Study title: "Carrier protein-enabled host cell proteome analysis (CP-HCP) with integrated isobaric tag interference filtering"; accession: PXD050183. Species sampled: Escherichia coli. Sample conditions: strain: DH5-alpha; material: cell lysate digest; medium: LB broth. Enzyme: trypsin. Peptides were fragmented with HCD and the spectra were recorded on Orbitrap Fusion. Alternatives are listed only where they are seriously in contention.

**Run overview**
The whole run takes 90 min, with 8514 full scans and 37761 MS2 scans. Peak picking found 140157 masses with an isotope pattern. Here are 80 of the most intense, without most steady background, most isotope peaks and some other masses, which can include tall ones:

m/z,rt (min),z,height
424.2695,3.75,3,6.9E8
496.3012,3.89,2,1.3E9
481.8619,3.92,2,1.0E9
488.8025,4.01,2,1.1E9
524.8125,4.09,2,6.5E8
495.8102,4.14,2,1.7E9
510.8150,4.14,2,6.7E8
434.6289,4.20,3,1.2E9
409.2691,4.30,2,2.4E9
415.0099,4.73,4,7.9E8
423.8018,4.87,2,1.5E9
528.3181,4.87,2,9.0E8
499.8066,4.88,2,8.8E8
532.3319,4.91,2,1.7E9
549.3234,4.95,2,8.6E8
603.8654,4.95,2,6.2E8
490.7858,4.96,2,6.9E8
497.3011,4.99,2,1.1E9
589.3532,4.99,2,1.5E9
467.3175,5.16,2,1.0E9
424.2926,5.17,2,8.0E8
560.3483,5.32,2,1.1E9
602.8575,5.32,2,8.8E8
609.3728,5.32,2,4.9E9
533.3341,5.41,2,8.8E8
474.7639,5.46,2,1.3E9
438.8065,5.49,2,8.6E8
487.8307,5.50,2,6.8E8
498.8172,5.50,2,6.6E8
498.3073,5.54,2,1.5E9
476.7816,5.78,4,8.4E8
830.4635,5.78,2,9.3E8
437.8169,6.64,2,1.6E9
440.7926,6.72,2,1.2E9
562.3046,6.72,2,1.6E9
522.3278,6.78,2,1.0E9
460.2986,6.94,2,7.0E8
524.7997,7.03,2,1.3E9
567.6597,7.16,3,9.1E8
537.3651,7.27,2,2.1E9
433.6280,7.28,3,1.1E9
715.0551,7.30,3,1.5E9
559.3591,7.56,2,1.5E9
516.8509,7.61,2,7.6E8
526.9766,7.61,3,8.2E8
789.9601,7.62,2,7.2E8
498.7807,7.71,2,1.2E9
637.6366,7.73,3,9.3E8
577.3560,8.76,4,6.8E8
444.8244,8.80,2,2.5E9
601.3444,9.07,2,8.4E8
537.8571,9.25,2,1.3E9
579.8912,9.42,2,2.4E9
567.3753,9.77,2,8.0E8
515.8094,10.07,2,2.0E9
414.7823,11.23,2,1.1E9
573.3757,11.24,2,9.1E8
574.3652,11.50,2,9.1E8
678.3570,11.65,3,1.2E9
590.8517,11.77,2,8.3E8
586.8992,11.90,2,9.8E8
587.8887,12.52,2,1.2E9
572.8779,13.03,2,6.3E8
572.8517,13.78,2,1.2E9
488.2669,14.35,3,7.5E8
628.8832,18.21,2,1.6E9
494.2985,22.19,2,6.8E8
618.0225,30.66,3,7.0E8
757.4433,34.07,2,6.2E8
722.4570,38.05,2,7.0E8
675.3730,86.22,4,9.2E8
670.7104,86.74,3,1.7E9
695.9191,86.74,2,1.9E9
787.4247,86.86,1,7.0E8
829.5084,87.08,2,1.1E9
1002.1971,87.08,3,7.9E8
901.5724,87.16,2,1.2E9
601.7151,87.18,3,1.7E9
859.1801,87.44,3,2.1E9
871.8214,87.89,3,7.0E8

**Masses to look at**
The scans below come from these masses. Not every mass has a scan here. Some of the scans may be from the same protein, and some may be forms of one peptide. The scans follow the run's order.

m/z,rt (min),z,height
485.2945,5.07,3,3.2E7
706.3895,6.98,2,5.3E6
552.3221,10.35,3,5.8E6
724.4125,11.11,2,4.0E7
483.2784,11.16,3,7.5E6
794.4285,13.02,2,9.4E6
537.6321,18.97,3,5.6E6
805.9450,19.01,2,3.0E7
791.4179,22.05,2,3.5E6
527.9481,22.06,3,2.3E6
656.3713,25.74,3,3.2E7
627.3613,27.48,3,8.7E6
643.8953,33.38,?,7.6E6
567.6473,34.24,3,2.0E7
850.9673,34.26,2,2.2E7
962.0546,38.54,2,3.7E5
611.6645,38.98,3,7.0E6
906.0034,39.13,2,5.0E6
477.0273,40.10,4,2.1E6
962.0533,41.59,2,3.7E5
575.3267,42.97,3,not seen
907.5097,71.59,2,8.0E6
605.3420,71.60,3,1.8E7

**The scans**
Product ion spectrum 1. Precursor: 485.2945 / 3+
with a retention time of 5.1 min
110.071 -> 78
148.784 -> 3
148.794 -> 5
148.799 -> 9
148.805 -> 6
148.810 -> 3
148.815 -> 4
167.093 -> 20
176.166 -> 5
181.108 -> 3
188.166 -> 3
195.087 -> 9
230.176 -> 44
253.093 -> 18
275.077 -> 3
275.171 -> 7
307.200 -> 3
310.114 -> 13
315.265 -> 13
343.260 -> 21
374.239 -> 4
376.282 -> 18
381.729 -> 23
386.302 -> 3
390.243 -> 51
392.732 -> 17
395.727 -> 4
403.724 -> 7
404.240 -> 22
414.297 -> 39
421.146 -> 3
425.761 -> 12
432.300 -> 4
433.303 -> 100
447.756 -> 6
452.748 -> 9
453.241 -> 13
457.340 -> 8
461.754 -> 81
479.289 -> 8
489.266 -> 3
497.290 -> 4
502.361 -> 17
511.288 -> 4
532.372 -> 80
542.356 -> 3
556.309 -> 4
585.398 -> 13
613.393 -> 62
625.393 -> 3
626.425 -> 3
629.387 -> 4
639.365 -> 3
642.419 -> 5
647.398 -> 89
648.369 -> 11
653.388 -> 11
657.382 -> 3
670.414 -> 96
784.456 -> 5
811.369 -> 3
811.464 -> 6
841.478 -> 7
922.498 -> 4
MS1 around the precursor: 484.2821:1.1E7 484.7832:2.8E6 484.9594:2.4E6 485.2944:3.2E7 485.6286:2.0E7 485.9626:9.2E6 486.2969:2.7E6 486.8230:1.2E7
Peptide call: [+229.1629]-IAAQGHDVGK[+229.1629]
Match confidence: very high
Runners-up: -
Protein: Phosphoglycerate kinase (pgk, P0A799)
What each peak is: Imm-H (110.071) | internal-GH-CO (167.093) | internal-GH (195.087) | internal-HD (253.093) | internal-GHD (310.114) | a1+ (315.265) | b1+ (343.260) | y1+ (376.282) | a2+ (386.302) | y5++ (392.732) | b6-NH3++ (395.727) | b6++ (404.240) | b2+ (414.297) | y2+ (433.303) | b7-H2O++ (452.748) | b7-NH3++ (453.241) | a3+ (457.340) | b7++ (461.754) | p-H2O+++ (479.289) | b8++ (511.288) | y3+ (532.372) | y9++ (556.309) | a4+ (585.398) | b4+ (613.393) | y4-H2O+ (629.387) | a5+ (642.419) | y4+ (647.398) | b5-NH3+ (653.388) | b5+ (670.414) | y5+ (784.456) | y6+ (841.478) | b7+ (922.498)

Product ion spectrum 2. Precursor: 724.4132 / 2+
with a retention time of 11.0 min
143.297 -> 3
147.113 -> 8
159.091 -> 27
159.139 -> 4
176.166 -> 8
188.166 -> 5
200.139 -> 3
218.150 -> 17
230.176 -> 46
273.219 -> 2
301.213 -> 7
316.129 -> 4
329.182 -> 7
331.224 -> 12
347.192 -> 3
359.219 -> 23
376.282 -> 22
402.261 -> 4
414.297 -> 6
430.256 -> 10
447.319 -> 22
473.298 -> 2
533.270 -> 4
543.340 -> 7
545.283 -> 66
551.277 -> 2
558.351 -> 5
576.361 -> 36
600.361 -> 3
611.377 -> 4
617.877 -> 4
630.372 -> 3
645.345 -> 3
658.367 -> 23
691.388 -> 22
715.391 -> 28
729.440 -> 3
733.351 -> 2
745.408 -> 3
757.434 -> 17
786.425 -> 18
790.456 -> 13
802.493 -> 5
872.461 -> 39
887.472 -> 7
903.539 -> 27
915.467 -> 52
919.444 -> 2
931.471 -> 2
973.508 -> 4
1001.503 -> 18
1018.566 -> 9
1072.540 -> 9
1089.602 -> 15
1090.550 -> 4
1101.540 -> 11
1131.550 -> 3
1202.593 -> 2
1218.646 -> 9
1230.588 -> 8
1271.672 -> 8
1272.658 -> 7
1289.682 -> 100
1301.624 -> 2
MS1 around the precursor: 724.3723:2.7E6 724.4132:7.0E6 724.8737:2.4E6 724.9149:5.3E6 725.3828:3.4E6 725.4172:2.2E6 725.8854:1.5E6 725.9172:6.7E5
Peptide call: [+229.1629]-EADLVDEAK[+229.1629]
Match confidence: very high
Runners-up: -
Protein: Phosphoglycerate kinase (pgk, P0A799)
What each peak is: a1+ (331.224) | b1+ (359.219) | y1+ (376.282) | a2+ (402.261) | b2+ (430.256) | y2+ (447.319) | b3+ (545.283) | y3-H2O+ (558.351) | y3+ (576.361) | a4+ (630.372) | b4+ (658.367) | y4+ (691.388) | a5+ (729.440) | b5+ (757.434) | y5+ (790.456) | b6+ (872.461) | y6+ (903.539) | a7+ (973.508) | b7+ (1001.503) | y7+ (1018.566) | b8+ (1072.540) | y8+ (1089.602)

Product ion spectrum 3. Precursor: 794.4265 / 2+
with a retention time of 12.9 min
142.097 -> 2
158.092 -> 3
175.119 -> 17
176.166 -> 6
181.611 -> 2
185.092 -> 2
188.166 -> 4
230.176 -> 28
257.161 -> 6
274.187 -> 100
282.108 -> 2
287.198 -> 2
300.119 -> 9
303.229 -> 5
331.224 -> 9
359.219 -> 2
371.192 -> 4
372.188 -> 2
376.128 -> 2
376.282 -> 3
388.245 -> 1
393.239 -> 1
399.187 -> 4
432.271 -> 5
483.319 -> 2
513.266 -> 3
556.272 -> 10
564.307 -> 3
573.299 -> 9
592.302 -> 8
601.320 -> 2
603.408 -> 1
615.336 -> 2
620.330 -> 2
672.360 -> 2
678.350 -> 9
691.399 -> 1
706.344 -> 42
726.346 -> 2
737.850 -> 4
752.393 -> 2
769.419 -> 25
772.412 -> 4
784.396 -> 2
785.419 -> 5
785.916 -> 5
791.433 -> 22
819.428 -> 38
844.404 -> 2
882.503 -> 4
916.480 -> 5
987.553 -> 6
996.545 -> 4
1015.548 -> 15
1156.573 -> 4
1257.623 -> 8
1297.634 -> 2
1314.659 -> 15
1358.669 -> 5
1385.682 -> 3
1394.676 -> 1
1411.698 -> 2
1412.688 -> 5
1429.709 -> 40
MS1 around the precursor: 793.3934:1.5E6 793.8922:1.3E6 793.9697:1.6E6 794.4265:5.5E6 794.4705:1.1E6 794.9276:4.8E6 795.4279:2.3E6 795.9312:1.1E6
Peptide call: [+229.1629]-TTC[+57.0215]NIPVPSDVR
Match confidence: very high
Runners-up: -
Protein: Phosphoglycerate kinase (pgk, P0A799)
What each peak is: y1-NH3+ (158.092) | y1+ (175.119) | internal-PS (185.092) | y2-NH3+ (257.161) | y2+ (274.187) | internal-PSD-H2O (282.108) | internal-PSD (300.119) | a1+ (303.229) | b1+ (331.224) | y3-NH3+ (372.188) | internal-TC[+57.0215]N (376.128) | internal-VPSD (399.187) | b2+ (432.271) | y5-NH3+ (556.272) | a3+ (564.307) | y5+ (573.299) | b3+ (592.302) | y6+ (672.360) | b4+ (706.344) | y7-NH3+ (752.393) | y7+ (769.419) | p-H2O++ (785.419) | p-NH3++ (785.916) | b5+ (819.428) | y8+ (882.503) | b6+ (916.480) | a7+ (987.553) | y9+ (996.545) | b7+ (1015.548) | y10+ (1156.573) | y11+ (1257.623) | b10-NH3+ (1297.634) | b10+ (1314.659)

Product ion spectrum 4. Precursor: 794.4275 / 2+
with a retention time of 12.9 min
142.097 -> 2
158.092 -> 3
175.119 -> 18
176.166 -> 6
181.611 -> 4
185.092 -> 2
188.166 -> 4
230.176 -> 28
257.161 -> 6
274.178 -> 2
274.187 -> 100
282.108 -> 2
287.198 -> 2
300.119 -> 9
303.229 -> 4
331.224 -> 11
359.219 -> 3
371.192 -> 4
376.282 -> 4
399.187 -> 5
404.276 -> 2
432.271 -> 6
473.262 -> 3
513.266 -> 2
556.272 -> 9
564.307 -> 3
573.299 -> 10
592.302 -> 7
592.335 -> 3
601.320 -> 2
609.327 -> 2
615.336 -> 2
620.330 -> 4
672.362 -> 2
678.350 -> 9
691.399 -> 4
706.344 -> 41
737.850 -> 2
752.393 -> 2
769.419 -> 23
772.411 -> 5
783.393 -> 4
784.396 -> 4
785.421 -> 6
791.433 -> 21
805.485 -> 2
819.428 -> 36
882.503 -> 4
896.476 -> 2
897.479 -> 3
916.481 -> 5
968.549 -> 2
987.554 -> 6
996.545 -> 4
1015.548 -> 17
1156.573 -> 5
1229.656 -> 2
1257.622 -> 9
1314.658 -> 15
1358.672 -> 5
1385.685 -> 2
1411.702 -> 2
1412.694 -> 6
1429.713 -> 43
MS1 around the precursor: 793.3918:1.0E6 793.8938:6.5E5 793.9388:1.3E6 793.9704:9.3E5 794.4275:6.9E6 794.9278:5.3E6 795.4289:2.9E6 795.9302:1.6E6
Same precursor as scan 3 and at about the same time. The peaks in common include scan 3's y2+, y5+, y6+, y7+, y8+, y9+, y10+ and y11+.
Peptide call: [+229.1629]-TTC[+57.0215]NIPVPSDVR
Match confidence: very high
Runners-up: -
Protein: Phosphoglycerate kinase (pgk, P0A799)
What each peak is: y1-NH3+ (158.092) | y1+ (175.119) | internal-PS (185.092) | y2-NH3+ (257.161) | y2+ (274.187) | internal-PSD-H2O (282.108) | internal-PSD (300.119) | a1+ (303.229) | b1+ (331.224) | internal-VPSD (399.187) | a2+ (404.276) | b2+ (432.271) | y5-NH3+ (556.272) | a3+ (564.307) | y5+ (573.299) | b3+ (592.302) | y6+ (672.362) | b4+ (706.344) | y7-NH3+ (752.393) | y7+ (769.419) | p-H2O++ (785.421) | a5+ (791.433) | b5+ (819.428) | y8+ (882.503) | b6+ (916.481) | a7+ (987.554) | y9+ (996.545) | b7+ (1015.548) | y10+ (1156.573) | y11+ (1257.622) | b10+ (1314.658)

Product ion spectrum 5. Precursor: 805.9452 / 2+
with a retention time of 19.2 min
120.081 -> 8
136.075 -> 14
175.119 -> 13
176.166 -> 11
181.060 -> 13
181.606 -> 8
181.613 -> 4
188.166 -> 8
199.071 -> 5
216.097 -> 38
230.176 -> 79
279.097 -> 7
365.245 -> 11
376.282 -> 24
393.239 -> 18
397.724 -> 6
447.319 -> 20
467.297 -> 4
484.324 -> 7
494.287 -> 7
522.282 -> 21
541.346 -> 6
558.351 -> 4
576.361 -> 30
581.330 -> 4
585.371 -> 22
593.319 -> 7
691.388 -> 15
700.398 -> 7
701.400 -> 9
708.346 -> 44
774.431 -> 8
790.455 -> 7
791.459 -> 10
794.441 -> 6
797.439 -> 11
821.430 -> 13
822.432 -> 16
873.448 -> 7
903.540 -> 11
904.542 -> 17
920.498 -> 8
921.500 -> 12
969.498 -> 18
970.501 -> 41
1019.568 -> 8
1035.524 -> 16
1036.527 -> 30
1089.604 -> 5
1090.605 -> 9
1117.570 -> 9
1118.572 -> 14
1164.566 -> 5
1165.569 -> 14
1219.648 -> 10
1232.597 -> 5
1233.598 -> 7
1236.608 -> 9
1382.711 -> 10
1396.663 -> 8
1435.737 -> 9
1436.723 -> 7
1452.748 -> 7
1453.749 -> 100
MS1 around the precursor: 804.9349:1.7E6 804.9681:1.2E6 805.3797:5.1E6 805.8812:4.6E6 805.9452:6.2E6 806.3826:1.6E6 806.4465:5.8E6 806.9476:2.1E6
Against scan 2, the neutral mass is about 163.06 Da heavier. Shared peaks include scan 2's y1+, y2+, y3+, y4+, y5+, y6+ and y8+. Moved by the same mass: scan 2's b1+ to 522.282 (b2+ here), b2+ to 593.319 (b3+ here), b3+ to 708.346 (b4+ here), b4+ to 821.430 (b5+ here), b5+ to 920.498 (b6+ here).
Peptide call: [+229.1629]-YEADLVDEAK[+229.1629]
Match confidence: very high
Runners-up: -
Protein: Phosphoglycerate kinase (pgk, P0A799)
What each peak is: Imm-Y (136.075) | a1+ (365.245) | y1+ (376.282) | b1+ (393.239) | y2+ (447.319) | a2+ (494.287) | b2+ (522.282) | y3-H2O+ (558.351) | y3+ (576.361) | b3+ (593.319) | y4+ (691.388) | b4+ (708.346) | y5+ (790.455) | p-NH3++ (797.439) | b5+ (821.430) | y6+ (903.540) | b6+ (920.498) | b7+ (1035.524) | y8+ (1089.604) | b8+ (1164.566)

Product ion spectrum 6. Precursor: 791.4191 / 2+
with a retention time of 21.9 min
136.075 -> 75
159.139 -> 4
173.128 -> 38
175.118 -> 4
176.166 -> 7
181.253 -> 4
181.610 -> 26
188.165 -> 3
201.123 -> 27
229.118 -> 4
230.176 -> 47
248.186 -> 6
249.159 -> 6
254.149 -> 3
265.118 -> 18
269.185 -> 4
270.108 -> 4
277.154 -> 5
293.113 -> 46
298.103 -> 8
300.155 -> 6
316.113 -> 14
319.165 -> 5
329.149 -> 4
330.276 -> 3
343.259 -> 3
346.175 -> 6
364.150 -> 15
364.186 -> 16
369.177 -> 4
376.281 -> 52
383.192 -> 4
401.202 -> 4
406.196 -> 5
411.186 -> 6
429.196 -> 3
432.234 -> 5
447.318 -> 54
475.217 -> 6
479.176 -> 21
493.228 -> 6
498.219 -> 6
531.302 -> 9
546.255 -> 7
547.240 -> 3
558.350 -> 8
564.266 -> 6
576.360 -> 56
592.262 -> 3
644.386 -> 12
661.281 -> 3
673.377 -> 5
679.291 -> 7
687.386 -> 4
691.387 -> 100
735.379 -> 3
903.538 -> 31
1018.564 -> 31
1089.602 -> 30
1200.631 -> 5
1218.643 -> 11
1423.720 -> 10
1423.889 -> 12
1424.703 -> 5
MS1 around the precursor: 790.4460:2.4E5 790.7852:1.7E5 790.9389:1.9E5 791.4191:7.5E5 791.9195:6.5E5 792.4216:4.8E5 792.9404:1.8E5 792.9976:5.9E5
Compared with scan 5, this peptide measures about 29.05 Da lighter. Shared peaks include scan 5's y1+, y2+, y3+, y4+, y6+ and y8+. Shifted by that mass: scan 5's b1+ to 364.186 (b3+ here), b2+ to 493.228 (b4+ here), b3+ to 564.266 (b5+ here), b4+ to 679.291 (b6+ here).
Peptide call: SLYEADLVDEAK[+229.1629]
Match confidence: very high
Runners-up: -
Protein: Phosphoglycerate kinase (pgk, P0A799)
What each peak is: Imm-Y (136.075) | a2+ (173.128) | b2+ (201.123) | internal-DL (229.118) | internal-LY-CO (249.159) | internal-YE-CO (265.118) | internal-LY (277.154) | internal-YE (293.113) | internal-EAD-H2O (298.103) | internal-ADL (300.155) | internal-EAD (316.113) | b3-H2O+ (346.175) | internal-YEA (364.150) | b3+ (364.186) | y1+ (376.281) | internal-LYE (406.196) | internal-EADL (429.196) | y2+ (447.318) | b4-H2O+ (475.217) | internal-YEAD (479.176) | b4+ (493.228) | b5-H2O+ (546.255) | y3-H2O+ (558.350) | b5+ (564.266) | y3+ (576.360) | b6-H2O+ (661.281) | y4-H2O+ (673.377) | b6+ (679.291) | y4+ (691.387) | y6+ (903.538) | y7+ (1018.564) | y8+ (1089.602) | y9-H2O+ (1200.631) | y9+ (1218.643)

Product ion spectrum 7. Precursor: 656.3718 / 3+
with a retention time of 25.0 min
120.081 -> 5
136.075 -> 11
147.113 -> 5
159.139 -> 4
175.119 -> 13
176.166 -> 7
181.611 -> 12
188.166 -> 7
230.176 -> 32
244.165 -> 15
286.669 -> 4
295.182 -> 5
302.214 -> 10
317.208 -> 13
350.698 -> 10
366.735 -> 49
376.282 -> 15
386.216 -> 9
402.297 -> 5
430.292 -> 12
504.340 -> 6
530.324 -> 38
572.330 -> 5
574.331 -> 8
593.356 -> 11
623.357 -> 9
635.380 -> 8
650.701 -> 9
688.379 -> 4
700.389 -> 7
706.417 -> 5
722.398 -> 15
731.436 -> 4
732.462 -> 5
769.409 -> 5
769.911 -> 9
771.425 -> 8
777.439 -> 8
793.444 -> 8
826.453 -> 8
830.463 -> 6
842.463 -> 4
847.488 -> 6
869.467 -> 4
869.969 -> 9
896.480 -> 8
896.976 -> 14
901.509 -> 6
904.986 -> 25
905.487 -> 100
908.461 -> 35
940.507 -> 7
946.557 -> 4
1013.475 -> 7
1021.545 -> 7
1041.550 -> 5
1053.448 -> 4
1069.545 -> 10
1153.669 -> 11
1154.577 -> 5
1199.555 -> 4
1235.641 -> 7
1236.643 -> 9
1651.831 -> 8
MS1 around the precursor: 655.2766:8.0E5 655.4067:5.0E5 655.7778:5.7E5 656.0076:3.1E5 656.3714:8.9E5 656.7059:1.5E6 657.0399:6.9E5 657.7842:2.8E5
Peptide call: [+229.1629]-SLYEADLVDEAK[+229.1629]R
Match confidence: very high
Runners-up: -
Protein: Phosphoglycerate kinase (pgk, P0A799)
What each peak is: Imm-Y (136.075) | y1+ (175.119) | y3++ (302.214) | b1+ (317.208) | y4++ (366.735) | a2+ (402.297) | b2+ (430.292) | y7++ (530.324) | b3+ (593.356) | y9++ (623.357) | p-NH3+++ (650.701) | b4+ (722.398) | y4+ (732.462) | y11++ (769.409) | b5+ (793.444) | y5-NH3+ (830.463) | y5+ (847.488) | b6+ (908.461) | y6+ (946.557) | b7+ (1021.545) | b9+ (1235.641) | b9+ isotope (1236.643)

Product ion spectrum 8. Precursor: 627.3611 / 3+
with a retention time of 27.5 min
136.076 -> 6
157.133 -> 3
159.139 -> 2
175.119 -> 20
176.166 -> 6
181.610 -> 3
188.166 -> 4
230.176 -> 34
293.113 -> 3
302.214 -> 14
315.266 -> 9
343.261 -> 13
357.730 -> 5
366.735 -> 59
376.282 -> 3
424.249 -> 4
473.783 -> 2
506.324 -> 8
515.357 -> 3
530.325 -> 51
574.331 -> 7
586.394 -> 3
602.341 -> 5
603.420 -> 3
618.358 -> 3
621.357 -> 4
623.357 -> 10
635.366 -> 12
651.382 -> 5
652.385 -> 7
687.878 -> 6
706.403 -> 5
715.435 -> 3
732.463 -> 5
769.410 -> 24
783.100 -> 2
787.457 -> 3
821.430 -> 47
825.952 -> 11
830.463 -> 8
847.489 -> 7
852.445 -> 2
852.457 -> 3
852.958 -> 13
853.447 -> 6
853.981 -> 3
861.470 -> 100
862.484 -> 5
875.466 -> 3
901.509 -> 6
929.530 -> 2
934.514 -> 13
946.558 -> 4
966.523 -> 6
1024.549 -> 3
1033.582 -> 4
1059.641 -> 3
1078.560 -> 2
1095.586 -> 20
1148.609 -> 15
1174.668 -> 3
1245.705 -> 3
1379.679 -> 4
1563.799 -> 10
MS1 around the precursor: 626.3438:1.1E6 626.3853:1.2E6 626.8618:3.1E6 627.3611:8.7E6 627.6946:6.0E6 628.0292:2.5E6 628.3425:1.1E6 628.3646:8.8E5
Compared with scan 7, the neutral mass is about 87.03 Da lighter. Recurring here: scan 7's y3++, y4+, y4++, y5+, y6+, y7++, y9++ and y11++. Shifted by that mass: that scan's b2+ to 343.261 (b1+ here), b3+ to 506.324 (b2+ here), b4+ to 635.366 (b3+ here), b5+ to 706.403 (b4+ here), b6+ to 821.430 (b5+ here).
Peptide call: [+229.1629]-LYEADLVDEAK[+229.1629]R
Match confidence: very high
Runners-up: -
Protein: Phosphoglycerate kinase (pgk, P0A799)
What each peak is: Imm-Y (136.076) | y1+ (175.119) | internal-YE (293.113) | y3++ (302.214) | a1+ (315.266) | b1+ (343.261) | y4-H2O++ (357.730) | y4++ (366.735) | y5++ (424.249) | y6++ (473.783) | b2+ (506.324) | y2-NH3+ (515.357) | y7++ (530.325) | y3-NH3+ (586.394) | y3+ (603.420) | p-H2O+++ (621.357) | y9++ (623.357) | b3+ (635.366) | y10++ (687.878) | b4+ (706.403) | y4-NH3+ (715.435) | y4+ (732.463) | y11++ (769.410) | b5+ (821.430) | y5-NH3+ (830.463) | y5+ (847.489) | y6-NH3+ (929.530) | b6+ (934.514) | y6+ (946.558) | b7+ (1033.582) | y7+ (1059.641) | b8+ (1148.609) | y8+ (1174.668) | y9+ (1245.705)

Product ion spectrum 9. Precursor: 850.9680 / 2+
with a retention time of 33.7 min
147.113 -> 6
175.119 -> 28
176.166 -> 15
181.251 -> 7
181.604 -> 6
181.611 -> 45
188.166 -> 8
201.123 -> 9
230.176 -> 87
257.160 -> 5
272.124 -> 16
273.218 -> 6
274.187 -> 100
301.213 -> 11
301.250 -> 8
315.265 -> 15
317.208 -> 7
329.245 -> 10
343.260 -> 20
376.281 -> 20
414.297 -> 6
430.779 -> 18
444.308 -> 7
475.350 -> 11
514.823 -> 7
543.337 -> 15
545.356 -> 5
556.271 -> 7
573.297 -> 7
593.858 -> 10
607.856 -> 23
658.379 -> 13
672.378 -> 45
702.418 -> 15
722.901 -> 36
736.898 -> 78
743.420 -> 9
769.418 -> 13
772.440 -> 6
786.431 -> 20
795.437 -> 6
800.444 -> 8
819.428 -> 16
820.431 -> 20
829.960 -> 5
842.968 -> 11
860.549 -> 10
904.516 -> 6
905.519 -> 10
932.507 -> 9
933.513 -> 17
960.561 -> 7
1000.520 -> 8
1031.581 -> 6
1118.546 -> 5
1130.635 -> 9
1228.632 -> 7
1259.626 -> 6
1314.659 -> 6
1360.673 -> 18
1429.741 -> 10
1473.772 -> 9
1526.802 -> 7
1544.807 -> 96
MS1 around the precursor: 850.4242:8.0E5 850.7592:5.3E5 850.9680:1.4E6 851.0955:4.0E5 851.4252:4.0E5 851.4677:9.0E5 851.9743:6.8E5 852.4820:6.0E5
Compared with scan 4, the neutral mass is about 113.08 Da heavier. Shared peaks include scan 4's y1+, y2+, y5+, y6+ and y7+. Shifted by that mass: scan 4's b1+ to 444.308 (b2+ here), b2+ to 545.356 (b3+ here), b4+ to 819.428 (b5+ here), b5+ to 932.507 (b6+ here).
Peptide call: [+229.1629]-LTTC[+57.0215]NIPVPSDVR
Match confidence: very high
Runners-up: -
Protein: Phosphoglycerate kinase (pgk, P0A799)
What each peak is: y1+ (175.119) | y2-NH3+ (257.160) | y2+ (274.187) | a1+ (315.265) | b1+ (343.260) | b2+ (444.308) | b3+ (545.356) | y5-NH3+ (556.271) | y5+ (573.297) | y6+ (672.378) | y7+ (769.418) | b5+ (819.428) | a6+ (904.516) | b6+ (932.507) | b12+ (1526.802)

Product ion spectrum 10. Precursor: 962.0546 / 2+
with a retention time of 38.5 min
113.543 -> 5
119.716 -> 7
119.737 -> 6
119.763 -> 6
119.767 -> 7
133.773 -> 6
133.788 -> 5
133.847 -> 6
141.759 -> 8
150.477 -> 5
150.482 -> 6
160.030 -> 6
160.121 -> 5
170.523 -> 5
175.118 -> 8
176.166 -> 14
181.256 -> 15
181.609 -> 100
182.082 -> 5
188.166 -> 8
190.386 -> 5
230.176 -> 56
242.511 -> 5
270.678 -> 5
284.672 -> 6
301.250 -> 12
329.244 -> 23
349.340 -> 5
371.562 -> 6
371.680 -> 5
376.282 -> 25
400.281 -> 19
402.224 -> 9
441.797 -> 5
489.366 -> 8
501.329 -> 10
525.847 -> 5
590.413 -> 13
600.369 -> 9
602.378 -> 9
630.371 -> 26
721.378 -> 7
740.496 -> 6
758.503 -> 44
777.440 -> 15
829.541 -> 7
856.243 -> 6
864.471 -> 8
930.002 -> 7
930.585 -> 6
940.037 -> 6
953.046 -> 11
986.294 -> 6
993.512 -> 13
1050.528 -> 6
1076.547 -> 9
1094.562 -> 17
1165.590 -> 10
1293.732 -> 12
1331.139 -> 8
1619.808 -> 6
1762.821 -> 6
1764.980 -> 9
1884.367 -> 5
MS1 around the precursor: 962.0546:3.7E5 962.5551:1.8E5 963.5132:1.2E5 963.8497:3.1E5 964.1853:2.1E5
Peptide call: [+229.1629]-VATEFSETAPATLK[+229.1629]
Match confidence: very high
Runners-up: -
Protein: Phosphoglycerate kinase (pgk, P0A799)
What each peak is: a1+ (301.250) | b1+ (329.244) | y1+ (376.282) | b2+ (400.281) | y2+ (489.366) | b3+ (501.329) | y3+ (590.413) | a4+ (602.378) | b4+ (630.371) | y5-H2O+ (740.496) | y5+ (758.503) | b5+ (777.440) | y6+ (829.541) | b6+ (864.471) | y7+ (930.585) | p-H2O++ (953.046) | b7+ (993.512) | b8-H2O+ (1076.547) | b8+ (1094.562) | b9+ (1165.590) | y10+ (1293.732)

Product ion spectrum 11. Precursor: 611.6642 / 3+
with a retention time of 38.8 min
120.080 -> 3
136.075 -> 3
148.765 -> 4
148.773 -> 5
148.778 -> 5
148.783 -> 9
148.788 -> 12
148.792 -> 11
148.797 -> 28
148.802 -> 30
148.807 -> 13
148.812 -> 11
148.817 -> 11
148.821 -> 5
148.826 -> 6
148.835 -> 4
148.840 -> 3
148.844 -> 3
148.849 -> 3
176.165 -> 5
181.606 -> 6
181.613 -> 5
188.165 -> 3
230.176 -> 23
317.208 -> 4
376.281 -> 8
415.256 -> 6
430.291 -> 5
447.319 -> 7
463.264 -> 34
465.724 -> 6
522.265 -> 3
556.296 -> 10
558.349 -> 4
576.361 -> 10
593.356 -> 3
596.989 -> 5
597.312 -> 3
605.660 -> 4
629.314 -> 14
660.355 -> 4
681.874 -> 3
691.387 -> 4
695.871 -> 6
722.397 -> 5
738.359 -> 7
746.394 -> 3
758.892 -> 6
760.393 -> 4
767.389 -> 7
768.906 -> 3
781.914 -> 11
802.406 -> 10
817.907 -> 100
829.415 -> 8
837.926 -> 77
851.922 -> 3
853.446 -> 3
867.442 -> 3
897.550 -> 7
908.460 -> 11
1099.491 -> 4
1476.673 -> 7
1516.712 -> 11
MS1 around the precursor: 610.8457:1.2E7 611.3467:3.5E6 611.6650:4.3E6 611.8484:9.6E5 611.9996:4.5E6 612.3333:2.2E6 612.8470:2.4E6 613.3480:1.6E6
Peptide call: no peptide assigned

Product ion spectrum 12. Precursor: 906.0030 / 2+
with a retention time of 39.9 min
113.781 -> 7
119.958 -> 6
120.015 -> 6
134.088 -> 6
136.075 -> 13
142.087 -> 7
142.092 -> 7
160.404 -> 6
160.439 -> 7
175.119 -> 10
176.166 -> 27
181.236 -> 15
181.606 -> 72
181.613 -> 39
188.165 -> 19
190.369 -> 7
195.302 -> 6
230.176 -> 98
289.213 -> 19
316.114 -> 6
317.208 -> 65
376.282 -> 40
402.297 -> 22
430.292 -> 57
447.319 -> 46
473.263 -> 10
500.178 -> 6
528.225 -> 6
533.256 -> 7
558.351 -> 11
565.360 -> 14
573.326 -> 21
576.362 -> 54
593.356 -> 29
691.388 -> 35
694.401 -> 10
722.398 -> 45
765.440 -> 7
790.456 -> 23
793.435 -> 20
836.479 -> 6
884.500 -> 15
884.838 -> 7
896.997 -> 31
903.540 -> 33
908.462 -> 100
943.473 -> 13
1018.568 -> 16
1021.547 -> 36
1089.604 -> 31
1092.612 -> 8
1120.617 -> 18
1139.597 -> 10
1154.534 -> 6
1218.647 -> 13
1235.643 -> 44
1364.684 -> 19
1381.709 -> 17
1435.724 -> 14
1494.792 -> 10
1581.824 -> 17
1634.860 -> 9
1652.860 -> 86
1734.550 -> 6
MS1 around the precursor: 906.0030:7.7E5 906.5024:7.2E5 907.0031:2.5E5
Compared with scan 6, this peptide measures about 229.17 Da heavier. Recurring here: that scan's y1+, y2+, y3+, y4+, y6+, y7+, y8+ and y9+. Shifted by that mass: that scan's b2+ to 430.292, b3+ to 593.356, b4+ to 722.398, b5+ to 793.435, b6+ to 908.462.
Peptide call: [+229.1629]-SLYEADLVDEAK[+229.1629]
Match confidence: very high
Runners-up: -
Protein: Phosphoglycerate kinase (pgk, P0A799)
What each peak is: Imm-Y (136.075) | a1+ (289.213) | internal-EAD (316.114) | b1+ (317.208) | y1+ (376.282) | a2+ (402.297) | b2+ (430.292) | y2+ (447.319) | y3-H2O+ (558.351) | a3+ (565.360) | y3+ (576.362) | b3+ (593.356) | y4+ (691.388) | a4+ (694.401) | b4+ (722.398) | a5+ (765.440) | y5+ (790.456) | b5+ (793.435) | p-H2O++ (896.997) | y6+ (903.540) | b6+ (908.462) | y7+ (1018.568) | b7+ (1021.547) | y8+ (1089.604) | b8+ (1120.617) | y9+ (1218.647) | b9+ (1235.643) | b10+ (1364.684) | y10+ (1381.709) | b11+ (1435.724) | y11+ (1494.792)

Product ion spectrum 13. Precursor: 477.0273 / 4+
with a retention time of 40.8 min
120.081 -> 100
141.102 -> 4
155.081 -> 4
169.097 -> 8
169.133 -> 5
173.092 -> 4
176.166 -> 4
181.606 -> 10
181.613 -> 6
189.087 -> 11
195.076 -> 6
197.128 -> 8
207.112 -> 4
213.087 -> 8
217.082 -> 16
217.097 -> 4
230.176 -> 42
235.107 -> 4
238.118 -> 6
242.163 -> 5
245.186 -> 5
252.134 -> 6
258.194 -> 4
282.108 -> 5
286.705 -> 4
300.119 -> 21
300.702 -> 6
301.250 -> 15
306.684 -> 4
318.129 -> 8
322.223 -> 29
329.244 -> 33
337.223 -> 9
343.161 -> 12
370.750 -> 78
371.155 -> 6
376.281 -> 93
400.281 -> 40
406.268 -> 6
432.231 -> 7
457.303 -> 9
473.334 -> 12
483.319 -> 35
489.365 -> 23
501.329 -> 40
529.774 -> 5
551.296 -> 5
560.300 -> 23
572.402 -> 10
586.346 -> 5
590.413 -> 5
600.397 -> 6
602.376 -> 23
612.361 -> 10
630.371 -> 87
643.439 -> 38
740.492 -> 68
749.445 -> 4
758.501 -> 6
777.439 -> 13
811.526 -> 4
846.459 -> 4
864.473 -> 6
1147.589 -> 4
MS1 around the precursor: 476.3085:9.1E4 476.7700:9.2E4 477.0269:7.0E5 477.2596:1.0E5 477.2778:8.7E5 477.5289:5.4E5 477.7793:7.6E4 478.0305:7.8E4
Peptide call: not identified

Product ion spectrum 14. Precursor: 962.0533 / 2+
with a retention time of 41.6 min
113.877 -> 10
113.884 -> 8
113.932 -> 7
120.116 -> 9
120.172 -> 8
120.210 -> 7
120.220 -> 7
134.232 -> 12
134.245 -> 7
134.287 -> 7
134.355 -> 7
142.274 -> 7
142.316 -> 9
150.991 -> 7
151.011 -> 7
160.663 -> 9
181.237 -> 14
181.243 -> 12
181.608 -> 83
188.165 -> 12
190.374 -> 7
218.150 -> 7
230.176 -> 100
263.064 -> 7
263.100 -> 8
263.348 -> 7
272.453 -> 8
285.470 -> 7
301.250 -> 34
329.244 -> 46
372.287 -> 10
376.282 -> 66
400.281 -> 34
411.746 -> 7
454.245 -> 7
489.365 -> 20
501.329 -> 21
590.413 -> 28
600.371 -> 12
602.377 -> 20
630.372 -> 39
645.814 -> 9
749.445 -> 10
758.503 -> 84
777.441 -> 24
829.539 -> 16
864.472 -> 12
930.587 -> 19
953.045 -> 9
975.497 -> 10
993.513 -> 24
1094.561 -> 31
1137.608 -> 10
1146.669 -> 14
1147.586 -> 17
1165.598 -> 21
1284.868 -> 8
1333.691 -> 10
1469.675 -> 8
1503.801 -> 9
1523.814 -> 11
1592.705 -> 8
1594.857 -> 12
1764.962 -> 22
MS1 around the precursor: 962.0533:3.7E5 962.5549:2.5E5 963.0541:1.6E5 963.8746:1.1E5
The same precursor as scan 10, but 3 min later. The peaks in common include scan 10's b8+, b9+, y1+, y2+, y3+, y5+, y6+ and y7+.
Peptide call: [+229.1629]-VATEFSETAPATLK[+229.1629]
Match confidence: very high
Runners-up: -
Protein: Phosphoglycerate kinase (pgk, P0A799)
What each peak is: a1+ (301.250) | b1+ (329.244) | a2+ (372.287) | y1+ (376.282) | b2+ (400.281) | y2+ (489.365) | b3+ (501.329) | y3+ (590.413) | a4+ (602.377) | b4+ (630.372) | a5+ (749.445) | y5+ (758.503) | b5+ (777.441) | y6+ (829.539) | b6+ (864.472) | y7+ (930.587) | p-H2O++ (953.045) | b7-H2O+ (975.497) | b7+ (993.513) | b8+ (1094.561) | a9+ (1137.608) | y9+ (1146.669) | b9-H2O+ (1147.586) | b9+ (1165.598) | b11+ (1333.691) | y12+ (1523.814) | y13+ (1594.857)

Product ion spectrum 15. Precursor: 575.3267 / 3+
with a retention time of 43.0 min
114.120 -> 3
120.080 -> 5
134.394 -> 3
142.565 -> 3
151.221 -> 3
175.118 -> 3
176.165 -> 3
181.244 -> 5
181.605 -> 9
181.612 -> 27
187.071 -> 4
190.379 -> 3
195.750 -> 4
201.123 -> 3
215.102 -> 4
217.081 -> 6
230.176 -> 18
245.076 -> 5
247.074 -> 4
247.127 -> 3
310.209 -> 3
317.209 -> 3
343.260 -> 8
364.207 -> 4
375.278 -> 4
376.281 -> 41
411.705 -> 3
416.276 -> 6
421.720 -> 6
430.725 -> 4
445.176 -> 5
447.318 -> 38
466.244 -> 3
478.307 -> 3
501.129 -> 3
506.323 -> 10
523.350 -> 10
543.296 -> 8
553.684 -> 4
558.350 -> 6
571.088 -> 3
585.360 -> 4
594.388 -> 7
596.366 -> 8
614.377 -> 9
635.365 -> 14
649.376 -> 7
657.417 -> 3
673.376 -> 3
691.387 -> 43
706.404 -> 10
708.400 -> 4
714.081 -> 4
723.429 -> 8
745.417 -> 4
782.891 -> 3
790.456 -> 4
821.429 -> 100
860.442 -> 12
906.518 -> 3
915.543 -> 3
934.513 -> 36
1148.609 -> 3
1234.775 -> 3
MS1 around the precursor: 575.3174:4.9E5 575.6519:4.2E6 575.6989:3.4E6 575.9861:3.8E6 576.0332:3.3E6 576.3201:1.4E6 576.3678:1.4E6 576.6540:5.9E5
Compared with scan 12, the neutral mass is about 87.03 Da lighter. Shared peaks include that scan's y1+, y2+, y4+ and y5+. Shifted by that mass: scan 12's b2+ to 343.260 (b1+ here), b3+ to 506.323 (b2+ here), b4+ to 635.365 (b3+ here), b5+ to 706.404 (b4+ here), b6+ to 821.429 (b5+ here).
Peptide call: [+229.1629]-LYEADLVDEAK[+229.1629]
Match confidence: very high
Runners-up: -
Protein: Phosphoglycerate kinase (pgk, P0A799)
What each peak is: internal-AD (187.071) | internal-DE-CO (217.081) | internal-DE (245.076) | b1+ (343.260) | y1+ (376.281) | y2+ (447.318) | b2+ (506.323) | y3-H2O+ (558.350) | b3+ (635.365) | y4-H2O+ (673.376) | y4+ (691.387) | b4+ (706.404) | y5+ (790.456) | b5+ (821.429) | a6+ (906.518) | b6+ (934.513) | b8+ (1148.609)

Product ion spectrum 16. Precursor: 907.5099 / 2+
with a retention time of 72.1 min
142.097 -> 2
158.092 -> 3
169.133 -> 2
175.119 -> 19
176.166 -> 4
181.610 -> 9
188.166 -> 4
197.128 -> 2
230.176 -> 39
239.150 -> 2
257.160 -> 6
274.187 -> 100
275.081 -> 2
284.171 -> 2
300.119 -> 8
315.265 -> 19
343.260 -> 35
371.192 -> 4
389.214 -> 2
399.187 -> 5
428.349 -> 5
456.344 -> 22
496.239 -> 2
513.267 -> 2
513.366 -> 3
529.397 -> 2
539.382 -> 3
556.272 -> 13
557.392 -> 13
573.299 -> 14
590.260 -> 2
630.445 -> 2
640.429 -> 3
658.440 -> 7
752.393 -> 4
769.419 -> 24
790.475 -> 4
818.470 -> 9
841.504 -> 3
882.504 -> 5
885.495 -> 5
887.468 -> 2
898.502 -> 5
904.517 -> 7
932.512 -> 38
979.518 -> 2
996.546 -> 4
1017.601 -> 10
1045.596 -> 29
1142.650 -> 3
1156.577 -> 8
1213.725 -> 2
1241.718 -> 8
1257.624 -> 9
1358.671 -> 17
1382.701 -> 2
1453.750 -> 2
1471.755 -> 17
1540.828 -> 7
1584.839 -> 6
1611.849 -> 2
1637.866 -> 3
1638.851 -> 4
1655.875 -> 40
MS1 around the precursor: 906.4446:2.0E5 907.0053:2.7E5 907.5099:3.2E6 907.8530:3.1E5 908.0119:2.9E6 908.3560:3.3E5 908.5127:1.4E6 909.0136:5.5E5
Compared with scan 9, this peptide measures about 113.08 Da heavier. Recurring here: that scan's y1+, y2+, y5+ and y7+. Moved by the same mass: scan 9's b3+ to 658.440 (b4+ here), b5+ to 932.512 (b6+ here), b6+ to 1045.596 (b7+ here).
Peptide call: [+229.1629]-LLTTC[+57.0215]NIPVPSDVR
Match confidence: very high
Runners-up: -
Protein: Phosphoglycerate kinase (pgk, P0A799)
What each peak is: y1-NH3+ (158.092) | internal-PV-CO (169.133) | y1+ (175.119) | internal-PV (197.128) | y2-NH3+ (257.160) | y2+ (274.187) | internal-C[+57.0215]N (275.081) | internal-PSD (300.119) | y3+ (389.214) | internal-VPSD (399.187) | internal-PVPSD (496.239) | y5-NH3+ (556.272) | y5+ (573.299) | b4-H2O+ (640.429) | b4+ (658.440) | y7-NH3+ (752.393) | y7+ (769.419) | b5+ (818.470) | y8+ (882.504) | p-H2O++ (898.502) | a6+ (904.517) | b6+ (932.512) | y9-NH3+ (979.518) | y9+ (996.546) | a7+ (1017.601) | b7+ (1045.596) | b8+ (1142.650) | y10+ (1156.577) | b9+ (1241.718) | y11+ (1257.624) | y12+ (1358.671) | y13-H2O+ (1453.750) | y13+ (1471.755) | b12+ (1540.828)

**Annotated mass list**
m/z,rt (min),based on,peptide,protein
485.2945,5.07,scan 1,[+229.1629]-IAAQGHDVGK[+229.1629],pgk
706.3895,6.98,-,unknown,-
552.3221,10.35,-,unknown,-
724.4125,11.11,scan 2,[+229.1629]-EADLVDEAK[+229.1629],pgk
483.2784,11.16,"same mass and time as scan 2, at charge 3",[+229.1629]-EADLVDEAK[+229.1629],pgk
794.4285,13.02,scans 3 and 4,[+229.1629]-TTC[+57.0215]NIPVPSDVR,pgk
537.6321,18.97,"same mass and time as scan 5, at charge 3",[+229.1629]-YEADLVDEAK[+229.1629],pgk
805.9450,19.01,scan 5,[+229.1629]-YEADLVDEAK[+229.1629],pgk
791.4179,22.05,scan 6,SLYEADLVDEAK[+229.1629],pgk
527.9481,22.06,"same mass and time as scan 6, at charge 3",SLYEADLVDEAK[+229.1629],pgk
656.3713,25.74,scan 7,[+229.1629]-SLYEADLVDEAK[+229.1629]R,pgk
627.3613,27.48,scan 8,[+229.1629]-LYEADLVDEAK[+229.1629]R,pgk
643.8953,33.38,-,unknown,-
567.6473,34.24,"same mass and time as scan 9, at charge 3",[+229.1629]-LTTC[+57.0215]NIPVPSDVR,pgk
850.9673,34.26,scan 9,[+229.1629]-LTTC[+57.0215]NIPVPSDVR,pgk
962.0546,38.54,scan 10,[+229.1629]-VATEFSETAPATLK[+229.1629],pgk
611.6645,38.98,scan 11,unknown,-
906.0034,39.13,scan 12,[+229.1629]-SLYEADLVDEAK[+229.1629],pgk
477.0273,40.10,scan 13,unknown,-
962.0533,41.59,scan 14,[+229.1629]-VATEFSETAPATLK[+229.1629],pgk
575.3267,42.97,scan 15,[+229.1629]-LYEADLVDEAK[+229.1629],pgk
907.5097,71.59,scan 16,[+229.1629]-LLTTC[+57.0215]NIPVPSDVR,pgk
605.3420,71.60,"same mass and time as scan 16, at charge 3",[+229.1629]-LLTTC[+57.0215]NIPVPSDVR,pgk

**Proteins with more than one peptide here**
- Scans 1, 2, 3, 4, 5, 6, 7, 8, 9, 10, 12, 14, 15 and 16: 11 peptides of Phosphoglycerate kinase (pgk, P0A799). These scans cover residues 222-272 of its 387 residues.